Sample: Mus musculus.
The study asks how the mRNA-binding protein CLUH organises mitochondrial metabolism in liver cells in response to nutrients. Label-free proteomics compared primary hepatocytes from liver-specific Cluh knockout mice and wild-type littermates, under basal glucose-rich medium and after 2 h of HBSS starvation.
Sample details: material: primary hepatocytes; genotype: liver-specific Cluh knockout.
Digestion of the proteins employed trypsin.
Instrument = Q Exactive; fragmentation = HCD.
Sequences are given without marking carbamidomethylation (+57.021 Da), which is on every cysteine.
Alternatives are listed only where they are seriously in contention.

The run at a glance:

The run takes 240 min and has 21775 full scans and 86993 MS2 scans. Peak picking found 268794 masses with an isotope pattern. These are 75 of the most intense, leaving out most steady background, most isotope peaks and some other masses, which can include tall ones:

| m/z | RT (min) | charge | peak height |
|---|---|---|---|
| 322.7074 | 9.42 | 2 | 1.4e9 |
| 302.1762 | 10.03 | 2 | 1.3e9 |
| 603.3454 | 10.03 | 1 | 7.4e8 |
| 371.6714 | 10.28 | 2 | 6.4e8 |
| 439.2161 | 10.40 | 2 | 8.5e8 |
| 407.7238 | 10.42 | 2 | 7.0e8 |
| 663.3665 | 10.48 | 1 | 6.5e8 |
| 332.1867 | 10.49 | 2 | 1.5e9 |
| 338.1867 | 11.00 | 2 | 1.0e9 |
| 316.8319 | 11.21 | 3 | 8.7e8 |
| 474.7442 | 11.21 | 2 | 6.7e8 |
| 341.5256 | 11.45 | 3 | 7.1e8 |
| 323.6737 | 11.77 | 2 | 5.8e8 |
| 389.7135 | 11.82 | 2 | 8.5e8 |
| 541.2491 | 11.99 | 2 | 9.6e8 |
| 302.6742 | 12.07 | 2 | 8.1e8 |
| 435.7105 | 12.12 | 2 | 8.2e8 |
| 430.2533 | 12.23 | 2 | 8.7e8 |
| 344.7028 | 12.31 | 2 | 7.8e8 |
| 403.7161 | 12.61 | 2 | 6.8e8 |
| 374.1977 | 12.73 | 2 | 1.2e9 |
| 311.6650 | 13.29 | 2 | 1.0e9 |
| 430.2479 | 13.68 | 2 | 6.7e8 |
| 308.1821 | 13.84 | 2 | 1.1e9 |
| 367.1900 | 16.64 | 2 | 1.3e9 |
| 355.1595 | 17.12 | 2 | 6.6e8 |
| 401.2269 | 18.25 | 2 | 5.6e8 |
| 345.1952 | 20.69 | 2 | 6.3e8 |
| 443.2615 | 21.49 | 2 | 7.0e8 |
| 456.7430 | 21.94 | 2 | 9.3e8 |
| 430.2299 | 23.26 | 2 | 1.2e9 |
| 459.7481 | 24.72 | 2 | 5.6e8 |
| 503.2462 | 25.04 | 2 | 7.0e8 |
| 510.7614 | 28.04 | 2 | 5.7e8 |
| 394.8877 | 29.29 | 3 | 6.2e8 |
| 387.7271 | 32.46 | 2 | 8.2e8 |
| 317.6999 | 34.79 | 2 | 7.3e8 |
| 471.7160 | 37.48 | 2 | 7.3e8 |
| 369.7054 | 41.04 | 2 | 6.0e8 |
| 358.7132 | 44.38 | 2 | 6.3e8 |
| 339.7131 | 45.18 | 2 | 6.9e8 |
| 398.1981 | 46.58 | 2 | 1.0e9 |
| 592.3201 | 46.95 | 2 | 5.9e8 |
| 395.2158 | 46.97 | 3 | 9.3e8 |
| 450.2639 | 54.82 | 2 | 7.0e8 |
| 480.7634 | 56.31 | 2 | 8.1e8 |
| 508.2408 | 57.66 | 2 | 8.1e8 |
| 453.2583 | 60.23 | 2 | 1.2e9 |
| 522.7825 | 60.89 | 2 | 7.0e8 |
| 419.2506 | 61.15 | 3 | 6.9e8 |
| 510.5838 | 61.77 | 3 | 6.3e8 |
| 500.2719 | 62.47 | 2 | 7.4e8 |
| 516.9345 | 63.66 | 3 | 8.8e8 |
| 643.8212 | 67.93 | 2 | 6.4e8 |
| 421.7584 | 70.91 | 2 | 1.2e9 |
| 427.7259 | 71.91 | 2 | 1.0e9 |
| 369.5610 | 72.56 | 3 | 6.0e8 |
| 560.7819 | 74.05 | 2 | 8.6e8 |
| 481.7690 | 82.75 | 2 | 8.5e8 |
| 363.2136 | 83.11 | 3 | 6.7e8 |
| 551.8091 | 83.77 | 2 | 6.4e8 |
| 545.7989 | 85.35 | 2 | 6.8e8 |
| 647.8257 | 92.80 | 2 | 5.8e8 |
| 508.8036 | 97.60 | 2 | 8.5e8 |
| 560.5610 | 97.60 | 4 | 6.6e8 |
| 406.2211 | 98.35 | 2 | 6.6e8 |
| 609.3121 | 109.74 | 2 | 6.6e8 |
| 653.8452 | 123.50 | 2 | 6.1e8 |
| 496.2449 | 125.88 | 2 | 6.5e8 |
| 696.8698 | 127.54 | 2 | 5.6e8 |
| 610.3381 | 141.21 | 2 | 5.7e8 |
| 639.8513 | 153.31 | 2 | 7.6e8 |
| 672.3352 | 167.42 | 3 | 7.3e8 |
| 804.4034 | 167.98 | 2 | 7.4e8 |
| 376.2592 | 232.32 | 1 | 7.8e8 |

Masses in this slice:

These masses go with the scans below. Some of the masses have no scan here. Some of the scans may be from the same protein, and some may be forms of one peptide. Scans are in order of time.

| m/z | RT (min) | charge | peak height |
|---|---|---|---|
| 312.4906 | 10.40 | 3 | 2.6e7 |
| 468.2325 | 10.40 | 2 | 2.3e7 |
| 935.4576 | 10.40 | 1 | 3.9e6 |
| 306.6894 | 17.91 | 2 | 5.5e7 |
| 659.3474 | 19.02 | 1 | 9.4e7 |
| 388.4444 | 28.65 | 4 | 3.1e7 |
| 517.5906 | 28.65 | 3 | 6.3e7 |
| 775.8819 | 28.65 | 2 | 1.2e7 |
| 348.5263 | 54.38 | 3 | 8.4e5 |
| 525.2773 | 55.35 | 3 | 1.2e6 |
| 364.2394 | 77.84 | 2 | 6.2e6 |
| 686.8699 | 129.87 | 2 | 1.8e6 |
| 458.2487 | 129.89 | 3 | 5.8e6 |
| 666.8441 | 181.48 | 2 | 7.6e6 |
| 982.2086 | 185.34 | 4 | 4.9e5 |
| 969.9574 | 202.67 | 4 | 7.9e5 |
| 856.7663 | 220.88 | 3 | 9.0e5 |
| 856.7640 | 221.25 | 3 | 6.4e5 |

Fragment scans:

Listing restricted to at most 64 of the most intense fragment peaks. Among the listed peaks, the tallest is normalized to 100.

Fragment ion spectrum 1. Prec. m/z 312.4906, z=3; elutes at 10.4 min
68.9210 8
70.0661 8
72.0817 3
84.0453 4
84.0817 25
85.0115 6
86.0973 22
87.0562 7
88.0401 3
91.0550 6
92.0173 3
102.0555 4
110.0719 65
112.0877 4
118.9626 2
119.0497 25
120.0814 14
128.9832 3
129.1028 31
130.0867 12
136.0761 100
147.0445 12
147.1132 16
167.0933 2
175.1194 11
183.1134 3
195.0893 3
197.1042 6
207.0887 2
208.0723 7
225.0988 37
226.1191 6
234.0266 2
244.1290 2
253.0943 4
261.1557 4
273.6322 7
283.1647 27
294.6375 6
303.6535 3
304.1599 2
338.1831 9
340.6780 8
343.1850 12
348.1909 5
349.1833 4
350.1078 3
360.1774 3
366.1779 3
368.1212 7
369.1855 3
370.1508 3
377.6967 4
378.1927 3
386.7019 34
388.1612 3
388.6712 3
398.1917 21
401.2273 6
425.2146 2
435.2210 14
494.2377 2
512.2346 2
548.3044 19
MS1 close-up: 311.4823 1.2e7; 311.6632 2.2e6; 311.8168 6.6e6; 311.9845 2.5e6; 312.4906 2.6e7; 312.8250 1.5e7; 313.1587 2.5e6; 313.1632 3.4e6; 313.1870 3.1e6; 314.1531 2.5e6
Ions assigned: {"y1+": 147.1132, "y2+": 261.1557, "y3+": 348.1909, "y4+": 435.2210, "y5+": 548.3044, "y6++": 343.1850, "y7++": 386.7019, "b3+": 388.1612, "y1-H2O+": 129.1028, "y1-NH3+": 130.0867, "y2-NH3+": 244.1290, "y7-H2O++": 377.6967, "y7-NH3++": 378.1927, "b3-H2O+": 370.1508, "internal SH-CO": 197.1042, "internal SH-H2O": 207.0887, "internal SH": 225.0988, "internal SHL": 338.1831, "internal SHLS": 425.2146, "imm(K-NH3)": 84.0817, "imm(L/I)": 86.0973, "imm(N)": 87.0562, "imm(H)": 110.0719, "imm(Y)": 136.0761}
Call: YSHLSSNK, 99%
Source protein: Peroxisomal coenzyme A diphosphatase NUDT7 (Nudt7, Q99P30)

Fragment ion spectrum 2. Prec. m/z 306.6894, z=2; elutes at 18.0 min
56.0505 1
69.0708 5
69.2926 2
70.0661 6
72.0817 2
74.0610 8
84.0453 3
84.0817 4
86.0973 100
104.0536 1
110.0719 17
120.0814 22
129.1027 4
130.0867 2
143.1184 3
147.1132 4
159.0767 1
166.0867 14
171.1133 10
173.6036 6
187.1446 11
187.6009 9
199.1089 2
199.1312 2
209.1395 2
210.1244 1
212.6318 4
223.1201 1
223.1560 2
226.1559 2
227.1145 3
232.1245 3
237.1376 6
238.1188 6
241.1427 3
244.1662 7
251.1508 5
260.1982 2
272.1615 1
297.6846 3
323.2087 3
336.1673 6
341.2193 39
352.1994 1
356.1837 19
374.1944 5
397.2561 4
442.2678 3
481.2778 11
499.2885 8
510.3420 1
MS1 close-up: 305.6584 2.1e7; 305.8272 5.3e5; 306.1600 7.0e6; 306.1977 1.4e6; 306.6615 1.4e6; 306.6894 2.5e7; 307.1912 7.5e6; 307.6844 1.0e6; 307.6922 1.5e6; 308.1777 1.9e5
Ions assigned: none made
Call: unknown

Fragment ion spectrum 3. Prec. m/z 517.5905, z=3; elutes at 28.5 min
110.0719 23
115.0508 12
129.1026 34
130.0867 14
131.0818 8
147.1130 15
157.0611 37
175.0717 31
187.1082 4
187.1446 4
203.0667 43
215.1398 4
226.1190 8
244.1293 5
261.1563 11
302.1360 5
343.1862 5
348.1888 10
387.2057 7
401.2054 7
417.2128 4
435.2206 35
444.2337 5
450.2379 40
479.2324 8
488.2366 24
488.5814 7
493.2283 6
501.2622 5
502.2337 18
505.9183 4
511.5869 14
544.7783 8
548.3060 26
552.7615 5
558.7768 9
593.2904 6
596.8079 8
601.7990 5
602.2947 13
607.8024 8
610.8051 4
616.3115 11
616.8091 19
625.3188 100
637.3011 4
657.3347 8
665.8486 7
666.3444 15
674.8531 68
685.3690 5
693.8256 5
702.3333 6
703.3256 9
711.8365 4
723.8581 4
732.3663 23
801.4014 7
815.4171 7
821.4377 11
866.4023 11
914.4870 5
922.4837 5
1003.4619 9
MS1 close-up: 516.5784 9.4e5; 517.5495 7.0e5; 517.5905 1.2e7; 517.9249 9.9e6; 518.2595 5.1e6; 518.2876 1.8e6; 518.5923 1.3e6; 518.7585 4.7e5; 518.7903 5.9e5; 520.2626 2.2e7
Relative to scan 1, this peptide measures about 615.30 Da heavier. Recurring here: that scan's y1+, y2+, y3+, y4+, y5+ and y6++. Shifted by that mass: that scan's b3+ to 1003.4619 (b9+ here).
Ions assigned: {"y1+": 147.1130, "y2+": 261.1563, "y2++": 131.0818, "y3+": 348.1888, "y4+": 435.2206, "y5+": 548.3060, "y6+": 685.3690, "y6++": 343.1862, "y10++": 596.8079, "y11++": 625.3188, "y12++": 674.8531, "y12+++": 450.2379, "y13++": 732.3663, "y13+++": 488.5814, "b2+": 203.0667, "b3+": 302.1360, "b6+": 616.3115, "b8+": 866.4023, "b9+": 1003.4619, "b9++": 502.2337, "b10++": 558.7768, "b11++": 602.2947, "y1-H2O+": 129.1026, "y1-NH3+": 130.0867, "y2-NH3+": 244.1293, "y4-H2O+": 417.2128, "y11-NH3++": 616.8091, "y12-H2O++": 665.8486, "y12-NH3++": 666.3444, "y13-NH3++": 723.8581, "b9-H2O++": 493.2283, "b11-H2O++": 593.2904, "b12-NH3++": 637.3011, "b13-H2O++": 693.8256, "a2+": 175.0717, "parent-H2O+++": 511.5869, "imm(H)": 110.0719}
Call: SDVGTRYSHLSSNK, 99%
Source protein: Peroxisomal coenzyme A diphosphatase NUDT7 (Nudt7, Q99P30)

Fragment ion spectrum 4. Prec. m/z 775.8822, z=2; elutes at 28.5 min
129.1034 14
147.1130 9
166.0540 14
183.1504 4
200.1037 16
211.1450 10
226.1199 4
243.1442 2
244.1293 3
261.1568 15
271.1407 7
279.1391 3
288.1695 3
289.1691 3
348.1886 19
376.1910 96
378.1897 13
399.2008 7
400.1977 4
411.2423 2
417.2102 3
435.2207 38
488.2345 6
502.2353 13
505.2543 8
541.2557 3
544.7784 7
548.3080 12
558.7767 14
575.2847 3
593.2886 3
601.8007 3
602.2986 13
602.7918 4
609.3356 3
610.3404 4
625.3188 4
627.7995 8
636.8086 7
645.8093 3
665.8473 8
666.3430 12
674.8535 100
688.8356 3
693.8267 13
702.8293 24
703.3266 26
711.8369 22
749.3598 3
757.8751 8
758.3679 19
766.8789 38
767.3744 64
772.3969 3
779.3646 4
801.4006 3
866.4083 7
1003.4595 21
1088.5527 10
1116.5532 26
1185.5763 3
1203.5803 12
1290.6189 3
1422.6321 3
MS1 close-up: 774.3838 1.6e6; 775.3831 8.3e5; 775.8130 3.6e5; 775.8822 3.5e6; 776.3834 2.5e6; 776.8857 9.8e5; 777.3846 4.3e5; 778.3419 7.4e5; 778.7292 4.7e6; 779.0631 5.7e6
The same neutral mass as scan 3, in a different charge state and at about the same time. Recurring here: that scan's b11++, y1+, y2+, y3+, y4+, y5+, y11++ and y12++.
Ions assigned: {"y1+": 147.1130, "y2+": 261.1568, "y3+": 348.1886, "y4+": 435.2207, "y5+": 548.3080, "y7+": 772.3969, "y11++": 625.3188, "y12++": 674.8535, "b7+": 779.3646, "b8+": 866.4083, "b9+": 1003.4595, "b9++": 502.2353, "b10+": 1116.5532, "b10++": 558.7767, "b11+": 1203.5803, "b11++": 602.2986, "b12+": 1290.6189, "b12++": 645.8093, "b13++": 702.8293, "y1-H2O+": 129.1034, "y2-H2O+": 243.1442, "y2-NH3+": 244.1293, "y4-H2O+": 417.2102, "y7-NH3++": 378.1897, "y12-H2O++": 665.8473, "y12-NH3++": 666.3430, "b11-H2O+": 1185.5763, "b11-H2O++": 593.2886, "b12-H2O++": 636.8086, "b13-H2O++": 693.8267, "a10+": 1088.5527, "parent-H2O++": 766.8789, "parent-NH3++": 767.3744, "b13++ M+1": 703.3266}
Call: SDVGTRYSHLSSNK, 99%
Source protein: Peroxisomal coenzyme A diphosphatase NUDT7 (Nudt7, Q99P30)

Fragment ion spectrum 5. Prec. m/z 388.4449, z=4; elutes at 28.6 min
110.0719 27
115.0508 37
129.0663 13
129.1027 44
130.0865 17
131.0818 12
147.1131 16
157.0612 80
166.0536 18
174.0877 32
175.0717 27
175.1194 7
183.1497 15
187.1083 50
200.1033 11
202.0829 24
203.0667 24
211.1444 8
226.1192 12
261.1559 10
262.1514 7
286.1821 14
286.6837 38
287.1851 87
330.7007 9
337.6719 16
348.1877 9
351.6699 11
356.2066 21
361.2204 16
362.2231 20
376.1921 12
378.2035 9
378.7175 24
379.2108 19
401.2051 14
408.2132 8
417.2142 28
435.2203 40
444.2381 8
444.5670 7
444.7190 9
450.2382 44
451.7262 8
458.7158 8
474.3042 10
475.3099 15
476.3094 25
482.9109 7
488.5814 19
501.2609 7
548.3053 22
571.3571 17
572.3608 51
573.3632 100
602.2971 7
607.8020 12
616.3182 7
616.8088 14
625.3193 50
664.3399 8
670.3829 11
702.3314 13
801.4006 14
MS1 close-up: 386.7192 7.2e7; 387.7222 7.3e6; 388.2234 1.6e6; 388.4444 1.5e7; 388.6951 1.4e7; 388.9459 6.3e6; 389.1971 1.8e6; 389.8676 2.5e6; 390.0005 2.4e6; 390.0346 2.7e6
Same neutral mass as scan 4, at another charge and at about the same time. The peaks in common include that scan's b11++, y1+, y2+, y3+, y4+, y5+ and y11++.
Ions assigned: {"y1+": 147.1131, "y2+": 261.1559, "y2++": 131.0818, "y3+": 348.1877, "y4+": 435.2203, "y5+": 548.3053, "y11++": 625.3193, "y11+++": 417.2142, "y12+++": 450.2382, "y13+++": 488.5814, "b2+": 203.0667, "b11++": 602.2971, "y1-H2O+": 129.1027, "y1-NH3+": 130.0865, "y11-H2O++": 616.3182, "y11-NH3++": 616.8088, "a2+": 175.0717, "imm(H)": 110.0719}
Call: SDVGTRYSHLSSNK, 99%
Source protein: Peroxisomal coenzyme A diphosphatase NUDT7 (Nudt7, Q99P30)

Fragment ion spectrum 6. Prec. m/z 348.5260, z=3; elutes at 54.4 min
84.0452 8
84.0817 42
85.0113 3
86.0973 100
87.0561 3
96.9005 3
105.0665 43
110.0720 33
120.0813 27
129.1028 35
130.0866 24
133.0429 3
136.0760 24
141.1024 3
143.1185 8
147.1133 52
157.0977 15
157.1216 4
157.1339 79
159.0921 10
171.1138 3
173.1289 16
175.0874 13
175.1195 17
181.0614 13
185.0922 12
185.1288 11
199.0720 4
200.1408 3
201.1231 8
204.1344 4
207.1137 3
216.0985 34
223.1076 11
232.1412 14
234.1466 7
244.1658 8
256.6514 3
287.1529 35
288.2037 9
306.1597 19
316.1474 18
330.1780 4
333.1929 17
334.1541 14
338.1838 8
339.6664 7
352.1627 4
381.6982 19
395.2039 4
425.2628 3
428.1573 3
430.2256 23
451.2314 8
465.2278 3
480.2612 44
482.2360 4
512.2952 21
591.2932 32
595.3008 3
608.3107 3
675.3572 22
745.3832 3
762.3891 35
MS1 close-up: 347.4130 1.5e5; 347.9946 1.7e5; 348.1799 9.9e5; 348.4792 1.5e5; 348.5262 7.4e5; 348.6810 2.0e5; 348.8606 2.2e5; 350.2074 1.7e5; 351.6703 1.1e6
Ions assigned: {"y1+": 175.1195, "y2+": 288.2037, "y3+": 425.2628, "y4+": 512.2952, "y4++": 256.6514, "y5+": 675.3572, "y5++": 338.1838, "y6+": 762.3891, "y6++": 381.6982, "y7++": 430.2256, "y7+++": 287.1529, "b2+": 185.1288, "a2+": 157.1339, "imm(L/I)": 86.0973, "imm(H)": 110.0720, "imm(Y)": 136.0760}
Call: AIPSYSHLR, 99%
Source protein: FAT atypical cadherin 1 (Fat1, A0A1L1SQU7)

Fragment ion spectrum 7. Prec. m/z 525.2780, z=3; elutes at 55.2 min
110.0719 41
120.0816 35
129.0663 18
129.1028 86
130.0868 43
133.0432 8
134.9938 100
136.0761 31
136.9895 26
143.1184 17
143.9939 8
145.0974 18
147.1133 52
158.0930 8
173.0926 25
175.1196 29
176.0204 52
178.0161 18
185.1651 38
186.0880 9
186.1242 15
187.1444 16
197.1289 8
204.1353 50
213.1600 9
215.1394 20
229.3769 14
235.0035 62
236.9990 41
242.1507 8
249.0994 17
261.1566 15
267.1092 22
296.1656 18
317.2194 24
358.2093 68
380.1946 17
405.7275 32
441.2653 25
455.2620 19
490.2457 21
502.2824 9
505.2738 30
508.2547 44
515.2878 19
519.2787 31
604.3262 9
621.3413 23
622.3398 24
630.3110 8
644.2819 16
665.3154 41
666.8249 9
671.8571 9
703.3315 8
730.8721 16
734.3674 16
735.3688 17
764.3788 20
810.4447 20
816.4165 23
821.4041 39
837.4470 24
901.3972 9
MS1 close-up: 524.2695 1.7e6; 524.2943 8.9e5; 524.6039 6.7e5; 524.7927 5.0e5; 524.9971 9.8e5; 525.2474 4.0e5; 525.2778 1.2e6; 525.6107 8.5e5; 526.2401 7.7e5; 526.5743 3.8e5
Ions assigned: {"y1+": 147.1133, "y2+": 204.1353, "y3+": 261.1566, "y4+": 358.2093, "y5+": 505.2738, "y6+": 665.3154, "y7+": 764.3788, "y12++": 666.8249, "y13++": 730.8721, "b7+": 810.4447, "b7++": 405.7275, "b8++": 455.2620, "y1-H2O+": 129.1028, "y1-NH3+": 130.0868, "y2-H2O+": 186.1242, "parent-H2O+++": 519.2787, "imm(F)": 120.0816, "imm(C(cam))": 133.0432}
Call: LKREPGEVCFPGGK, 99%
Source protein: Peroxisomal coenzyme A diphosphatase NUDT7 (Nudt7, Q99P30)

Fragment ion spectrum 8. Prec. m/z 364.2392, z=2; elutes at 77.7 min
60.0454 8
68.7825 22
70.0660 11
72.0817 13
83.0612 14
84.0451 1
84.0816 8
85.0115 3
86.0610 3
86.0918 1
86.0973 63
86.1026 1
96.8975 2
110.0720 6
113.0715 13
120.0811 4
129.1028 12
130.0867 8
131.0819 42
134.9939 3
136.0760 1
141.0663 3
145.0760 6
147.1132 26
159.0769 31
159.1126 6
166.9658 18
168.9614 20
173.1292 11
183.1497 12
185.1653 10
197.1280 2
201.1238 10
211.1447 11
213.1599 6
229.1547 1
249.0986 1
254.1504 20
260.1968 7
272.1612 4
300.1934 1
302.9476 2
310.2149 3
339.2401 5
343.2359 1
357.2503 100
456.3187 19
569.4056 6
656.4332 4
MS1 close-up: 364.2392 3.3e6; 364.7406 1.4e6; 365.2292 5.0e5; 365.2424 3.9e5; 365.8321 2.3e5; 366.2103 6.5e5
Ions assigned: {"y1+": 147.1132, "y2+": 260.1968, "y3+": 357.2503, "y4+": 456.3187, "y5+": 569.4056, "y6+": 656.4332, "b2+": 159.0769, "b3+": 272.1612, "y1-H2O+": 129.1028, "y1-NH3+": 130.0867, "y3-H2O+": 339.2401, "b2-H2O+": 141.0663, "b3-H2O+": 254.1504, "a2+": 131.0819, "internal SL-CO": 173.1292, "internal PL-CO": 183.1497, "internal LV-CO": 185.1653, "internal VP": 197.1280, "internal SL": 201.1238, "internal PL": 211.1447, "internal LV": 213.1599, "internal SLV": 300.1934, "internal LVP": 310.2149, "imm(S)": 60.0454, "imm(P)": 70.0660, "imm(V)": 72.0817, "imm(K-NH3)": 84.0816, "imm(L/I)": 86.0973}
Call: ASLVPLK, 99%
Source protein: ATP synthase F(0) complex subunit f, mitochondrial (Atp5mf, P56135)

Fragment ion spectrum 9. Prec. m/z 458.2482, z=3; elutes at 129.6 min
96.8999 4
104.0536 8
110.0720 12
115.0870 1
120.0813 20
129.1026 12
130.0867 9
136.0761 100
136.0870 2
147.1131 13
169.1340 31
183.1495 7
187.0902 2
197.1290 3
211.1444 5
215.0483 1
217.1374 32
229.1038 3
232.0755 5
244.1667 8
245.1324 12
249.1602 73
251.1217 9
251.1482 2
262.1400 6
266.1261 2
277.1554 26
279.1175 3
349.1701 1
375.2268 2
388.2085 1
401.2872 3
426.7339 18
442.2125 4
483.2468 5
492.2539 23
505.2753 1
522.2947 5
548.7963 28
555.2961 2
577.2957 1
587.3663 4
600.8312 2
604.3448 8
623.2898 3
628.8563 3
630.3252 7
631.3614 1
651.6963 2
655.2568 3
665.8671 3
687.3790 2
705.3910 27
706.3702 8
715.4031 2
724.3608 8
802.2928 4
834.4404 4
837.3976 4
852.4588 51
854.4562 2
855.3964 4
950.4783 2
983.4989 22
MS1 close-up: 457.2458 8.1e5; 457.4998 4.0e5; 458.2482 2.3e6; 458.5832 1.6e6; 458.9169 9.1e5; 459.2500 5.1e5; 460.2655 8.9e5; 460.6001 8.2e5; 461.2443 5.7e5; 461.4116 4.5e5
Ions assigned: {"y1+": 147.1131, "y2+": 262.1400, "y3+": 349.1701, "y4+": 505.2753, "y5+": 604.3448, "y6+": 705.3910, "y7+": 852.4588, "y7++": 426.7339, "y8+": 983.4989, "y8++": 492.2539, "y9++": 548.7963, "y10++": 630.3252, "b2+": 277.1554, "y1-H2O+": 129.1026, "y1-NH3+": 130.0867, "y6-H2O+": 687.3790, "y8-H2O++": 483.2468, "a2+": 249.1602, "internal LM-CO": 217.1374, "internal LM": 245.1324, "internal MF-CO": 251.1217, "internal MF": 279.1175, "imm(M)": 104.0536, "imm(F)": 120.0813, "imm(Y)": 136.0761}
Call: LYLMFTVRSDK, 99%
Source protein: Peroxisomal coenzyme A diphosphatase NUDT7 (Nudt7, Q99P30)

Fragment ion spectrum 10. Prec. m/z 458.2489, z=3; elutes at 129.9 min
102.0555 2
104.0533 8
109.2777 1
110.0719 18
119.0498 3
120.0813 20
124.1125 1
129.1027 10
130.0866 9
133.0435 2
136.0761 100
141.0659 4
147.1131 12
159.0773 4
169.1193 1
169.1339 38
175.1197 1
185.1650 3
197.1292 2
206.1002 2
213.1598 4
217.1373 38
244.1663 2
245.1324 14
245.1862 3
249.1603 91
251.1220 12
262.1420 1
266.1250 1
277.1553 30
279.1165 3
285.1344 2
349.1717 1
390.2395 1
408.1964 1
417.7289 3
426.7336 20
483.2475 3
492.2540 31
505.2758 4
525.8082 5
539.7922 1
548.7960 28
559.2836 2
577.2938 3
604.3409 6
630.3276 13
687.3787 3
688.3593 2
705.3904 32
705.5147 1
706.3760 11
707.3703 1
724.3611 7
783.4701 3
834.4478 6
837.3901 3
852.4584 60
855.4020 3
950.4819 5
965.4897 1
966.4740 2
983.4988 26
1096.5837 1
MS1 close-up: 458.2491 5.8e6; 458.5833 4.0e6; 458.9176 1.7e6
Same precursor as scan 9 and at about the same time. Recurring here: that scan's y5+, y6+, y7+, y7++, y8+, y8++, y9++ and y10++.
Ions assigned: {"y1+": 147.1131, "y2+": 262.1420, "y3+": 349.1717, "y4+": 505.2758, "y5+": 604.3409, "y6+": 705.3904, "y7+": 852.4584, "y7++": 426.7336, "y8+": 983.4988, "y8++": 492.2540, "y9+": 1096.5837, "y9++": 548.7960, "y10++": 630.3276, "b2+": 277.1553, "b3+": 390.2395, "y1-H2O+": 129.1027, "y1-NH3+": 130.0866, "y6-H2O+": 687.3787, "y6-NH3+": 688.3593, "y7-H2O+": 834.4478, "y7-H2O++": 417.7289, "y8-H2O+": 965.4897, "y8-NH3+": 966.4740, "y8-H2O++": 483.2475, "y9-H2O++": 539.7922, "a2+": 249.1603, "internal LM-CO": 217.1373, "internal LM": 245.1324, "internal MF-CO": 251.1220, "internal MF": 279.1165, "internal YLM": 408.1964, "imm(M)": 104.0533, "imm(F)": 120.0813, "imm(Y)": 136.0761}
Call: LYLMFTVRSDK, 99%
Source protein: Peroxisomal coenzyme A diphosphatase NUDT7 (Nudt7, Q99P30)

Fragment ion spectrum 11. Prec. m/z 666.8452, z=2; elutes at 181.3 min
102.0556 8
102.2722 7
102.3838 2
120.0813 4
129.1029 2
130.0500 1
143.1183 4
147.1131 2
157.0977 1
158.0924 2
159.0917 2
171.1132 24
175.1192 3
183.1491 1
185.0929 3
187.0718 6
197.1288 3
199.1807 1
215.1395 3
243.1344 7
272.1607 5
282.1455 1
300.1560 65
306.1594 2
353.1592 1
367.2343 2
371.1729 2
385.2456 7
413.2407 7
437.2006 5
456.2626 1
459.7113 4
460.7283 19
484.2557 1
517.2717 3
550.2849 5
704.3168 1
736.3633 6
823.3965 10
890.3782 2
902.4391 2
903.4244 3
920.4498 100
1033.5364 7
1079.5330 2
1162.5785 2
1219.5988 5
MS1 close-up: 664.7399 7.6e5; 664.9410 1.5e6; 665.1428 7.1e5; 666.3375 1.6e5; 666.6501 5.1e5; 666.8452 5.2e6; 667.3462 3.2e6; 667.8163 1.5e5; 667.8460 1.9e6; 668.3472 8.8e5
Ions assigned: {"y1+": 175.1192, "y2+": 306.1594, "y3+": 437.2006, "y4+": 550.2849, "y5+": 736.3633, "y6+": 823.3965, "y7+": 920.4498, "y7++": 460.7283, "y8+": 1033.5364, "y8++": 517.2717, "y9+": 1162.5785, "y10+": 1219.5988, "b2+": 171.1132, "b3+": 300.1560, "b4+": 413.2407, "y1-NH3+": 158.0924, "y7-H2O+": 902.4391, "y7-NH3+": 903.4244, "b3-H2O+": 282.1455, "a2+": 143.1183, "a3+": 272.1607, "a4+": 385.2456, "internal PS-CO": 157.0977, "internal PS": 185.0929, "internal GE": 187.0718, "internal EL-CO": 215.1395, "internal EL": 243.1344, "internal PSW-H2O": 353.1592, "internal PSW": 371.1729, "internal LPSW": 484.2557, "imm(E)": 102.0556, "imm(W)": 159.0917}
Call: LGELPSWIMMR, 99%
Source protein: ATP synthase F(0) complex subunit f, mitochondrial (Atp5mf, P56135)

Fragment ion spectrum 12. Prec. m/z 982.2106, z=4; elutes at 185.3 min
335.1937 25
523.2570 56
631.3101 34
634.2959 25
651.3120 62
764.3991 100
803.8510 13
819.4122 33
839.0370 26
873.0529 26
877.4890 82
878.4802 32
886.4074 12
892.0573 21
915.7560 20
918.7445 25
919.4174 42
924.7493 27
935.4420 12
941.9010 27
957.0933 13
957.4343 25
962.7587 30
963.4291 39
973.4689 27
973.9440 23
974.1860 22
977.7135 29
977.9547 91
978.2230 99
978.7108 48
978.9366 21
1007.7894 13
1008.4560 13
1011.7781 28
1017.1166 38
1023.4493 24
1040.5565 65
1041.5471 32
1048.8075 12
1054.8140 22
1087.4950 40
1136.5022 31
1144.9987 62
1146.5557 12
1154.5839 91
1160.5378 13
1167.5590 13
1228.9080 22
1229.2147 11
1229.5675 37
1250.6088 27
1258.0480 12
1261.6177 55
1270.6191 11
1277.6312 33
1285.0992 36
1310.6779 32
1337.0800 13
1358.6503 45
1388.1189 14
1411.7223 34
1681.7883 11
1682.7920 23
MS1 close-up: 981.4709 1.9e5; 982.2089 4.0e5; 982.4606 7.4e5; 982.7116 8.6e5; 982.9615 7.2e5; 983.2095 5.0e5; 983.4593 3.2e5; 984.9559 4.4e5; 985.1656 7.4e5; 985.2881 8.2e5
Ions assigned: {"y3+": 335.1937, "y5+": 523.2570, "y6+": 651.3120, "y7+": 764.3991, "y8+": 877.4890, "y9+": 1040.5565, "y10+": 1154.5839, "y12+": 1310.6779, "y13+": 1411.7223, "y15++": 819.4122, "y31+++": 1228.9080, "b13++": 803.8510, "b15++": 941.9010, "b16++": 1023.4493, "b17++": 1087.4950, "b18++": 1144.9987, "b20++": 1258.0480, "b20+++": 839.0370, "b22++": 1337.0800, "b23+++": 924.7493, "b24+++": 962.7587, "b25+++": 1017.1166, "b26+++": 1054.8140, "y6-NH3+": 634.2959, "b18-NH3++": 1136.5022, "parent-H2O++++": 977.7135, "parent-NH3++++": 977.9547}
Call: QITQSGRDFIM[Dioxidation]HCFEYKDPETGVNYLIQGMTSK, 75%; else something else, 25%
Source protein: Peroxisomal coenzyme A diphosphatase NUDT7 (Nudt7, Q99P30), if the peptide is right

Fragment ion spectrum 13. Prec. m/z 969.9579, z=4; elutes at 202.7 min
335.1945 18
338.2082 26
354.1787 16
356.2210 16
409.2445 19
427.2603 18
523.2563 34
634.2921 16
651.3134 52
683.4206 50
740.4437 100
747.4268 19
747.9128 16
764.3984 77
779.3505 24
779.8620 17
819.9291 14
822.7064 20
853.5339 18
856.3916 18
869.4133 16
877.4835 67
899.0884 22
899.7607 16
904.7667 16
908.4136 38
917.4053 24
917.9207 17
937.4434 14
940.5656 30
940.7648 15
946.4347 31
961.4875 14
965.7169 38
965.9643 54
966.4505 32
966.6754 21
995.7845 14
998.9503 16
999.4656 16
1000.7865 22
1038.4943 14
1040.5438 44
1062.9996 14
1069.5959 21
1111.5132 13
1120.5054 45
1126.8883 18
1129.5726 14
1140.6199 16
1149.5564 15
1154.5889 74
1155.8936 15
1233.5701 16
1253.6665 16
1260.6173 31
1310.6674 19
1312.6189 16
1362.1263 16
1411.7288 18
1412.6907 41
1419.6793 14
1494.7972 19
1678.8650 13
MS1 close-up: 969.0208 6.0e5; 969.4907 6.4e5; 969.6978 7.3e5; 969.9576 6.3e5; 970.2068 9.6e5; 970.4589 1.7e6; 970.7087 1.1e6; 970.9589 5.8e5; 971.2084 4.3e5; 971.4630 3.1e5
Ions assigned: {"y3+": 335.1945, "y5+": 523.2563, "y6+": 651.3134, "y7+": 764.3984, "y8+": 877.4835, "y9+": 1040.5438, "y10+": 1154.5889, "y11+": 1253.6665, "y12+": 1310.6674, "y13+": 1411.7288, "b8+": 869.4133, "b10+": 1129.5726, "b11+": 1260.6173, "b13++": 779.3505, "b15++": 917.4053, "b16++": 998.9503, "b17++": 1062.9996, "b18++": 1120.5054, "b20++": 1233.5701, "b20+++": 822.7064, "b21+++": 856.3916, "b23++": 1362.1263, "b23+++": 908.4136, "b24+++": 946.4347, "b25+++": 1000.7865, "b26+++": 1038.4943, "y6-NH3+": 634.2921, "b9-NH3+": 999.4656, "b18-H2O++": 1111.5132, "parent-NH3++++": 965.7169, "parent-NH3++++ M+1": 965.9643}
Call: [Gln->pyro-Glu]-QITQSGRDFIMHCFEYKDPETGVNYLIQGMTSK, 99%
Source protein: Peroxisomal coenzyme A diphosphatase NUDT7 (Nudt7, Q99P30)

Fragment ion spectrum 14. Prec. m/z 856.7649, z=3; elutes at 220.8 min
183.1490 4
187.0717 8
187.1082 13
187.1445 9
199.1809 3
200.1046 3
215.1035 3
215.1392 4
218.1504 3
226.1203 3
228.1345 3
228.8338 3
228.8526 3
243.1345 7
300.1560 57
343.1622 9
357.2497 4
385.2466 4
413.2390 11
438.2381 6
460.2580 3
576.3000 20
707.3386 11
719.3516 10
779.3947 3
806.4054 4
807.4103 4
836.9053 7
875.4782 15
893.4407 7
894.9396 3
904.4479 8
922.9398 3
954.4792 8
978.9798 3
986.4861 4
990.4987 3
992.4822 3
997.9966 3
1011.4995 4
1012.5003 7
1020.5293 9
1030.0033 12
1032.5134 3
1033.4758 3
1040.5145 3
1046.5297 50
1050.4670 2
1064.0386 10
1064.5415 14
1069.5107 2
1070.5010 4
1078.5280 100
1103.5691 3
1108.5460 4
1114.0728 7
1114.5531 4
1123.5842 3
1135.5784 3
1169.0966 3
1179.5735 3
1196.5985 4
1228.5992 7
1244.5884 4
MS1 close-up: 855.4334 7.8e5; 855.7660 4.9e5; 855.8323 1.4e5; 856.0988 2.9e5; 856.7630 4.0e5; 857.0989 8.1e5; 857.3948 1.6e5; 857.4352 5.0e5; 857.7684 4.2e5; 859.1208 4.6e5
Ions assigned: {"y9+": 875.4782, "y9++": 438.2381, "y11+": 1123.5842, "y15++": 836.9053, "y16++": 893.4407, "y17++": 986.4861, "y18++": 1030.0033, "y19++": 1078.5280, "b3+": 300.1560, "b4+": 413.2390, "y17-CH4SO++": 954.4792, "y18-CH4SO++": 997.9966, "y19-CH4SO++": 1046.5297, "y19-H2O++": 1069.5107, "a4+": 385.2466, "internal GE": 187.0717, "internal AGA": 200.1046, "internal EL-CO": 215.1392, "internal EL": 243.1345, "internal TPSG": 343.1622}
Call: LGELPSWIM[Oxidation]MRDFTPSGIAGAFR, 45%; else LGELPSWIMM[Oxidation]RDFTPSGIAGAFR, 40%
The fragments leave the site open.
Source protein: ATP synthase F(0) complex subunit f, mitochondrial (Atp5mf, P56135)

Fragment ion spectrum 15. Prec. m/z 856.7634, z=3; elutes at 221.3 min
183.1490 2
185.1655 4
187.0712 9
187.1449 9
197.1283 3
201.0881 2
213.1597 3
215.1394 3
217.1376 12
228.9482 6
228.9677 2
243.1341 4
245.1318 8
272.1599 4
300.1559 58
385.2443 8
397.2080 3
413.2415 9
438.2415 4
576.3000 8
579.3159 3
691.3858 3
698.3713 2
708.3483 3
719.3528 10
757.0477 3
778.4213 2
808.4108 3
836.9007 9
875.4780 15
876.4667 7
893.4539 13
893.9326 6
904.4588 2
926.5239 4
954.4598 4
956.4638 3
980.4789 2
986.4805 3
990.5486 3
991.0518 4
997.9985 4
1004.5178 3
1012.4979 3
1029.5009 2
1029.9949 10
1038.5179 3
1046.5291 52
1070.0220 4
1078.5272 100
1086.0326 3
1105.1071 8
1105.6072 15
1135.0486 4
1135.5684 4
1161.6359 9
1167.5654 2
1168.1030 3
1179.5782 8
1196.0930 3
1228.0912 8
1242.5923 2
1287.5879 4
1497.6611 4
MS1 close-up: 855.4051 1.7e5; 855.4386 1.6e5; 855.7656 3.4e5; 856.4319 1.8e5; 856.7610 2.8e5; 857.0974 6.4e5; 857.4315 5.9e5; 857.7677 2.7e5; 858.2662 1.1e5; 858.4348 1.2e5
Ions assigned: {"y7+": 691.3858, "y8+": 778.4213, "y9+": 875.4780, "y9++": 438.2415, "y15++": 836.9007, "y16++": 893.4539, "y17++": 986.4805, "y18++": 1029.9949, "y19++": 1078.5272, "y20++": 1135.0486, "y20+++": 757.0477, "y22++": 1228.0912, "b3+": 300.1559, "b4+": 413.2415, "y18-CH4SO++": 997.9985, "y19-CH4SO++": 1046.5291, "y19-NH3++": 1070.0220, "y22-CH4SO++": 1196.0930, "b6-H2O+": 579.3159, "a3+": 272.1599, "a4+": 385.2443, "internal GE": 187.0712, "internal EL-CO": 215.1394, "internal EL": 243.1341, "internal GELP": 397.2080}
Call: LGELPSWIM[Oxidation]MRDFTPSGIAGAFR, 45%; else LGELPSWIMM[Oxidation]RDFTPSGIAGAFR, 45%
The fragments leave the site open.
Source protein: ATP synthase F(0) complex subunit f, mitochondrial (Atp5mf, P56135)

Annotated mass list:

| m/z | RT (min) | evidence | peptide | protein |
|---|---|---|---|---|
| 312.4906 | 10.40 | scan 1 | YSHLSSNK | Nudt7 |
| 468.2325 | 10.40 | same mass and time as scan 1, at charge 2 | YSHLSSNK | Nudt7 |
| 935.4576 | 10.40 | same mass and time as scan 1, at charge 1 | YSHLSSNK | Nudt7 |
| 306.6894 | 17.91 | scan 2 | not assigned | - |
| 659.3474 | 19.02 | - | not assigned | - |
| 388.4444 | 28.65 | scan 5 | SDVGTRYSHLSSNK | Nudt7 |
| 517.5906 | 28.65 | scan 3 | SDVGTRYSHLSSNK | Nudt7 |
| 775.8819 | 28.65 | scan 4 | SDVGTRYSHLSSNK | Nudt7 |
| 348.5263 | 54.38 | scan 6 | AIPSYSHLR | Fat1 |
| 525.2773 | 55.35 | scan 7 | LKREPGEVCFPGGK | Nudt7 |
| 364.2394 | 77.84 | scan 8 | ASLVPLK | Atp5mf |
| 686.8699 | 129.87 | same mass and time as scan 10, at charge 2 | LYLMFTVRSDK | Nudt7 |
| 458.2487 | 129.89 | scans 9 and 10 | LYLMFTVRSDK | Nudt7 |
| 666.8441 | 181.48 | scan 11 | LGELPSWIMMR | Atp5mf |
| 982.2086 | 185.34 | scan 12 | QITQSGRDFIM[Dioxidation]HCFEYKDPETGVNYLIQGMTSK (uncertain) | Nudt7, if the peptide is right |
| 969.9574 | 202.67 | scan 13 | [Gln->pyro-Glu]-QITQSGRDFIMHCFEYKDPETGVNYLIQGMTSK | Nudt7 |
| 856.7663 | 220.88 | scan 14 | LGELPSWIM[Oxidation]MRDFTPSGIAGAFR (site uncertain) | Atp5mf |
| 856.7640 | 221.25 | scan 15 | LGELPSWIM[Oxidation]MRDFTPSGIAGAFR (site uncertain) | Atp5mf |

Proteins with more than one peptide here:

- Scans 1, 3, 4, 5, 7, 9, 10 and 13: 5 peptides of Peroxisomal coenzyme A diphosphatase NUDT7 (Nudt7, Q99P30). These scans cover residues 26-39, 53-77 and 162-194 of its 236 residues. Scan 12 may belong here too.
- Scans 8, 11, 14 and 15: 3 peptides of ATP synthase F(0) complex subunit f, mitochondrial (Atp5mf, P56135). These scans cover residues 2-8 and 17-39 of its 88 residues.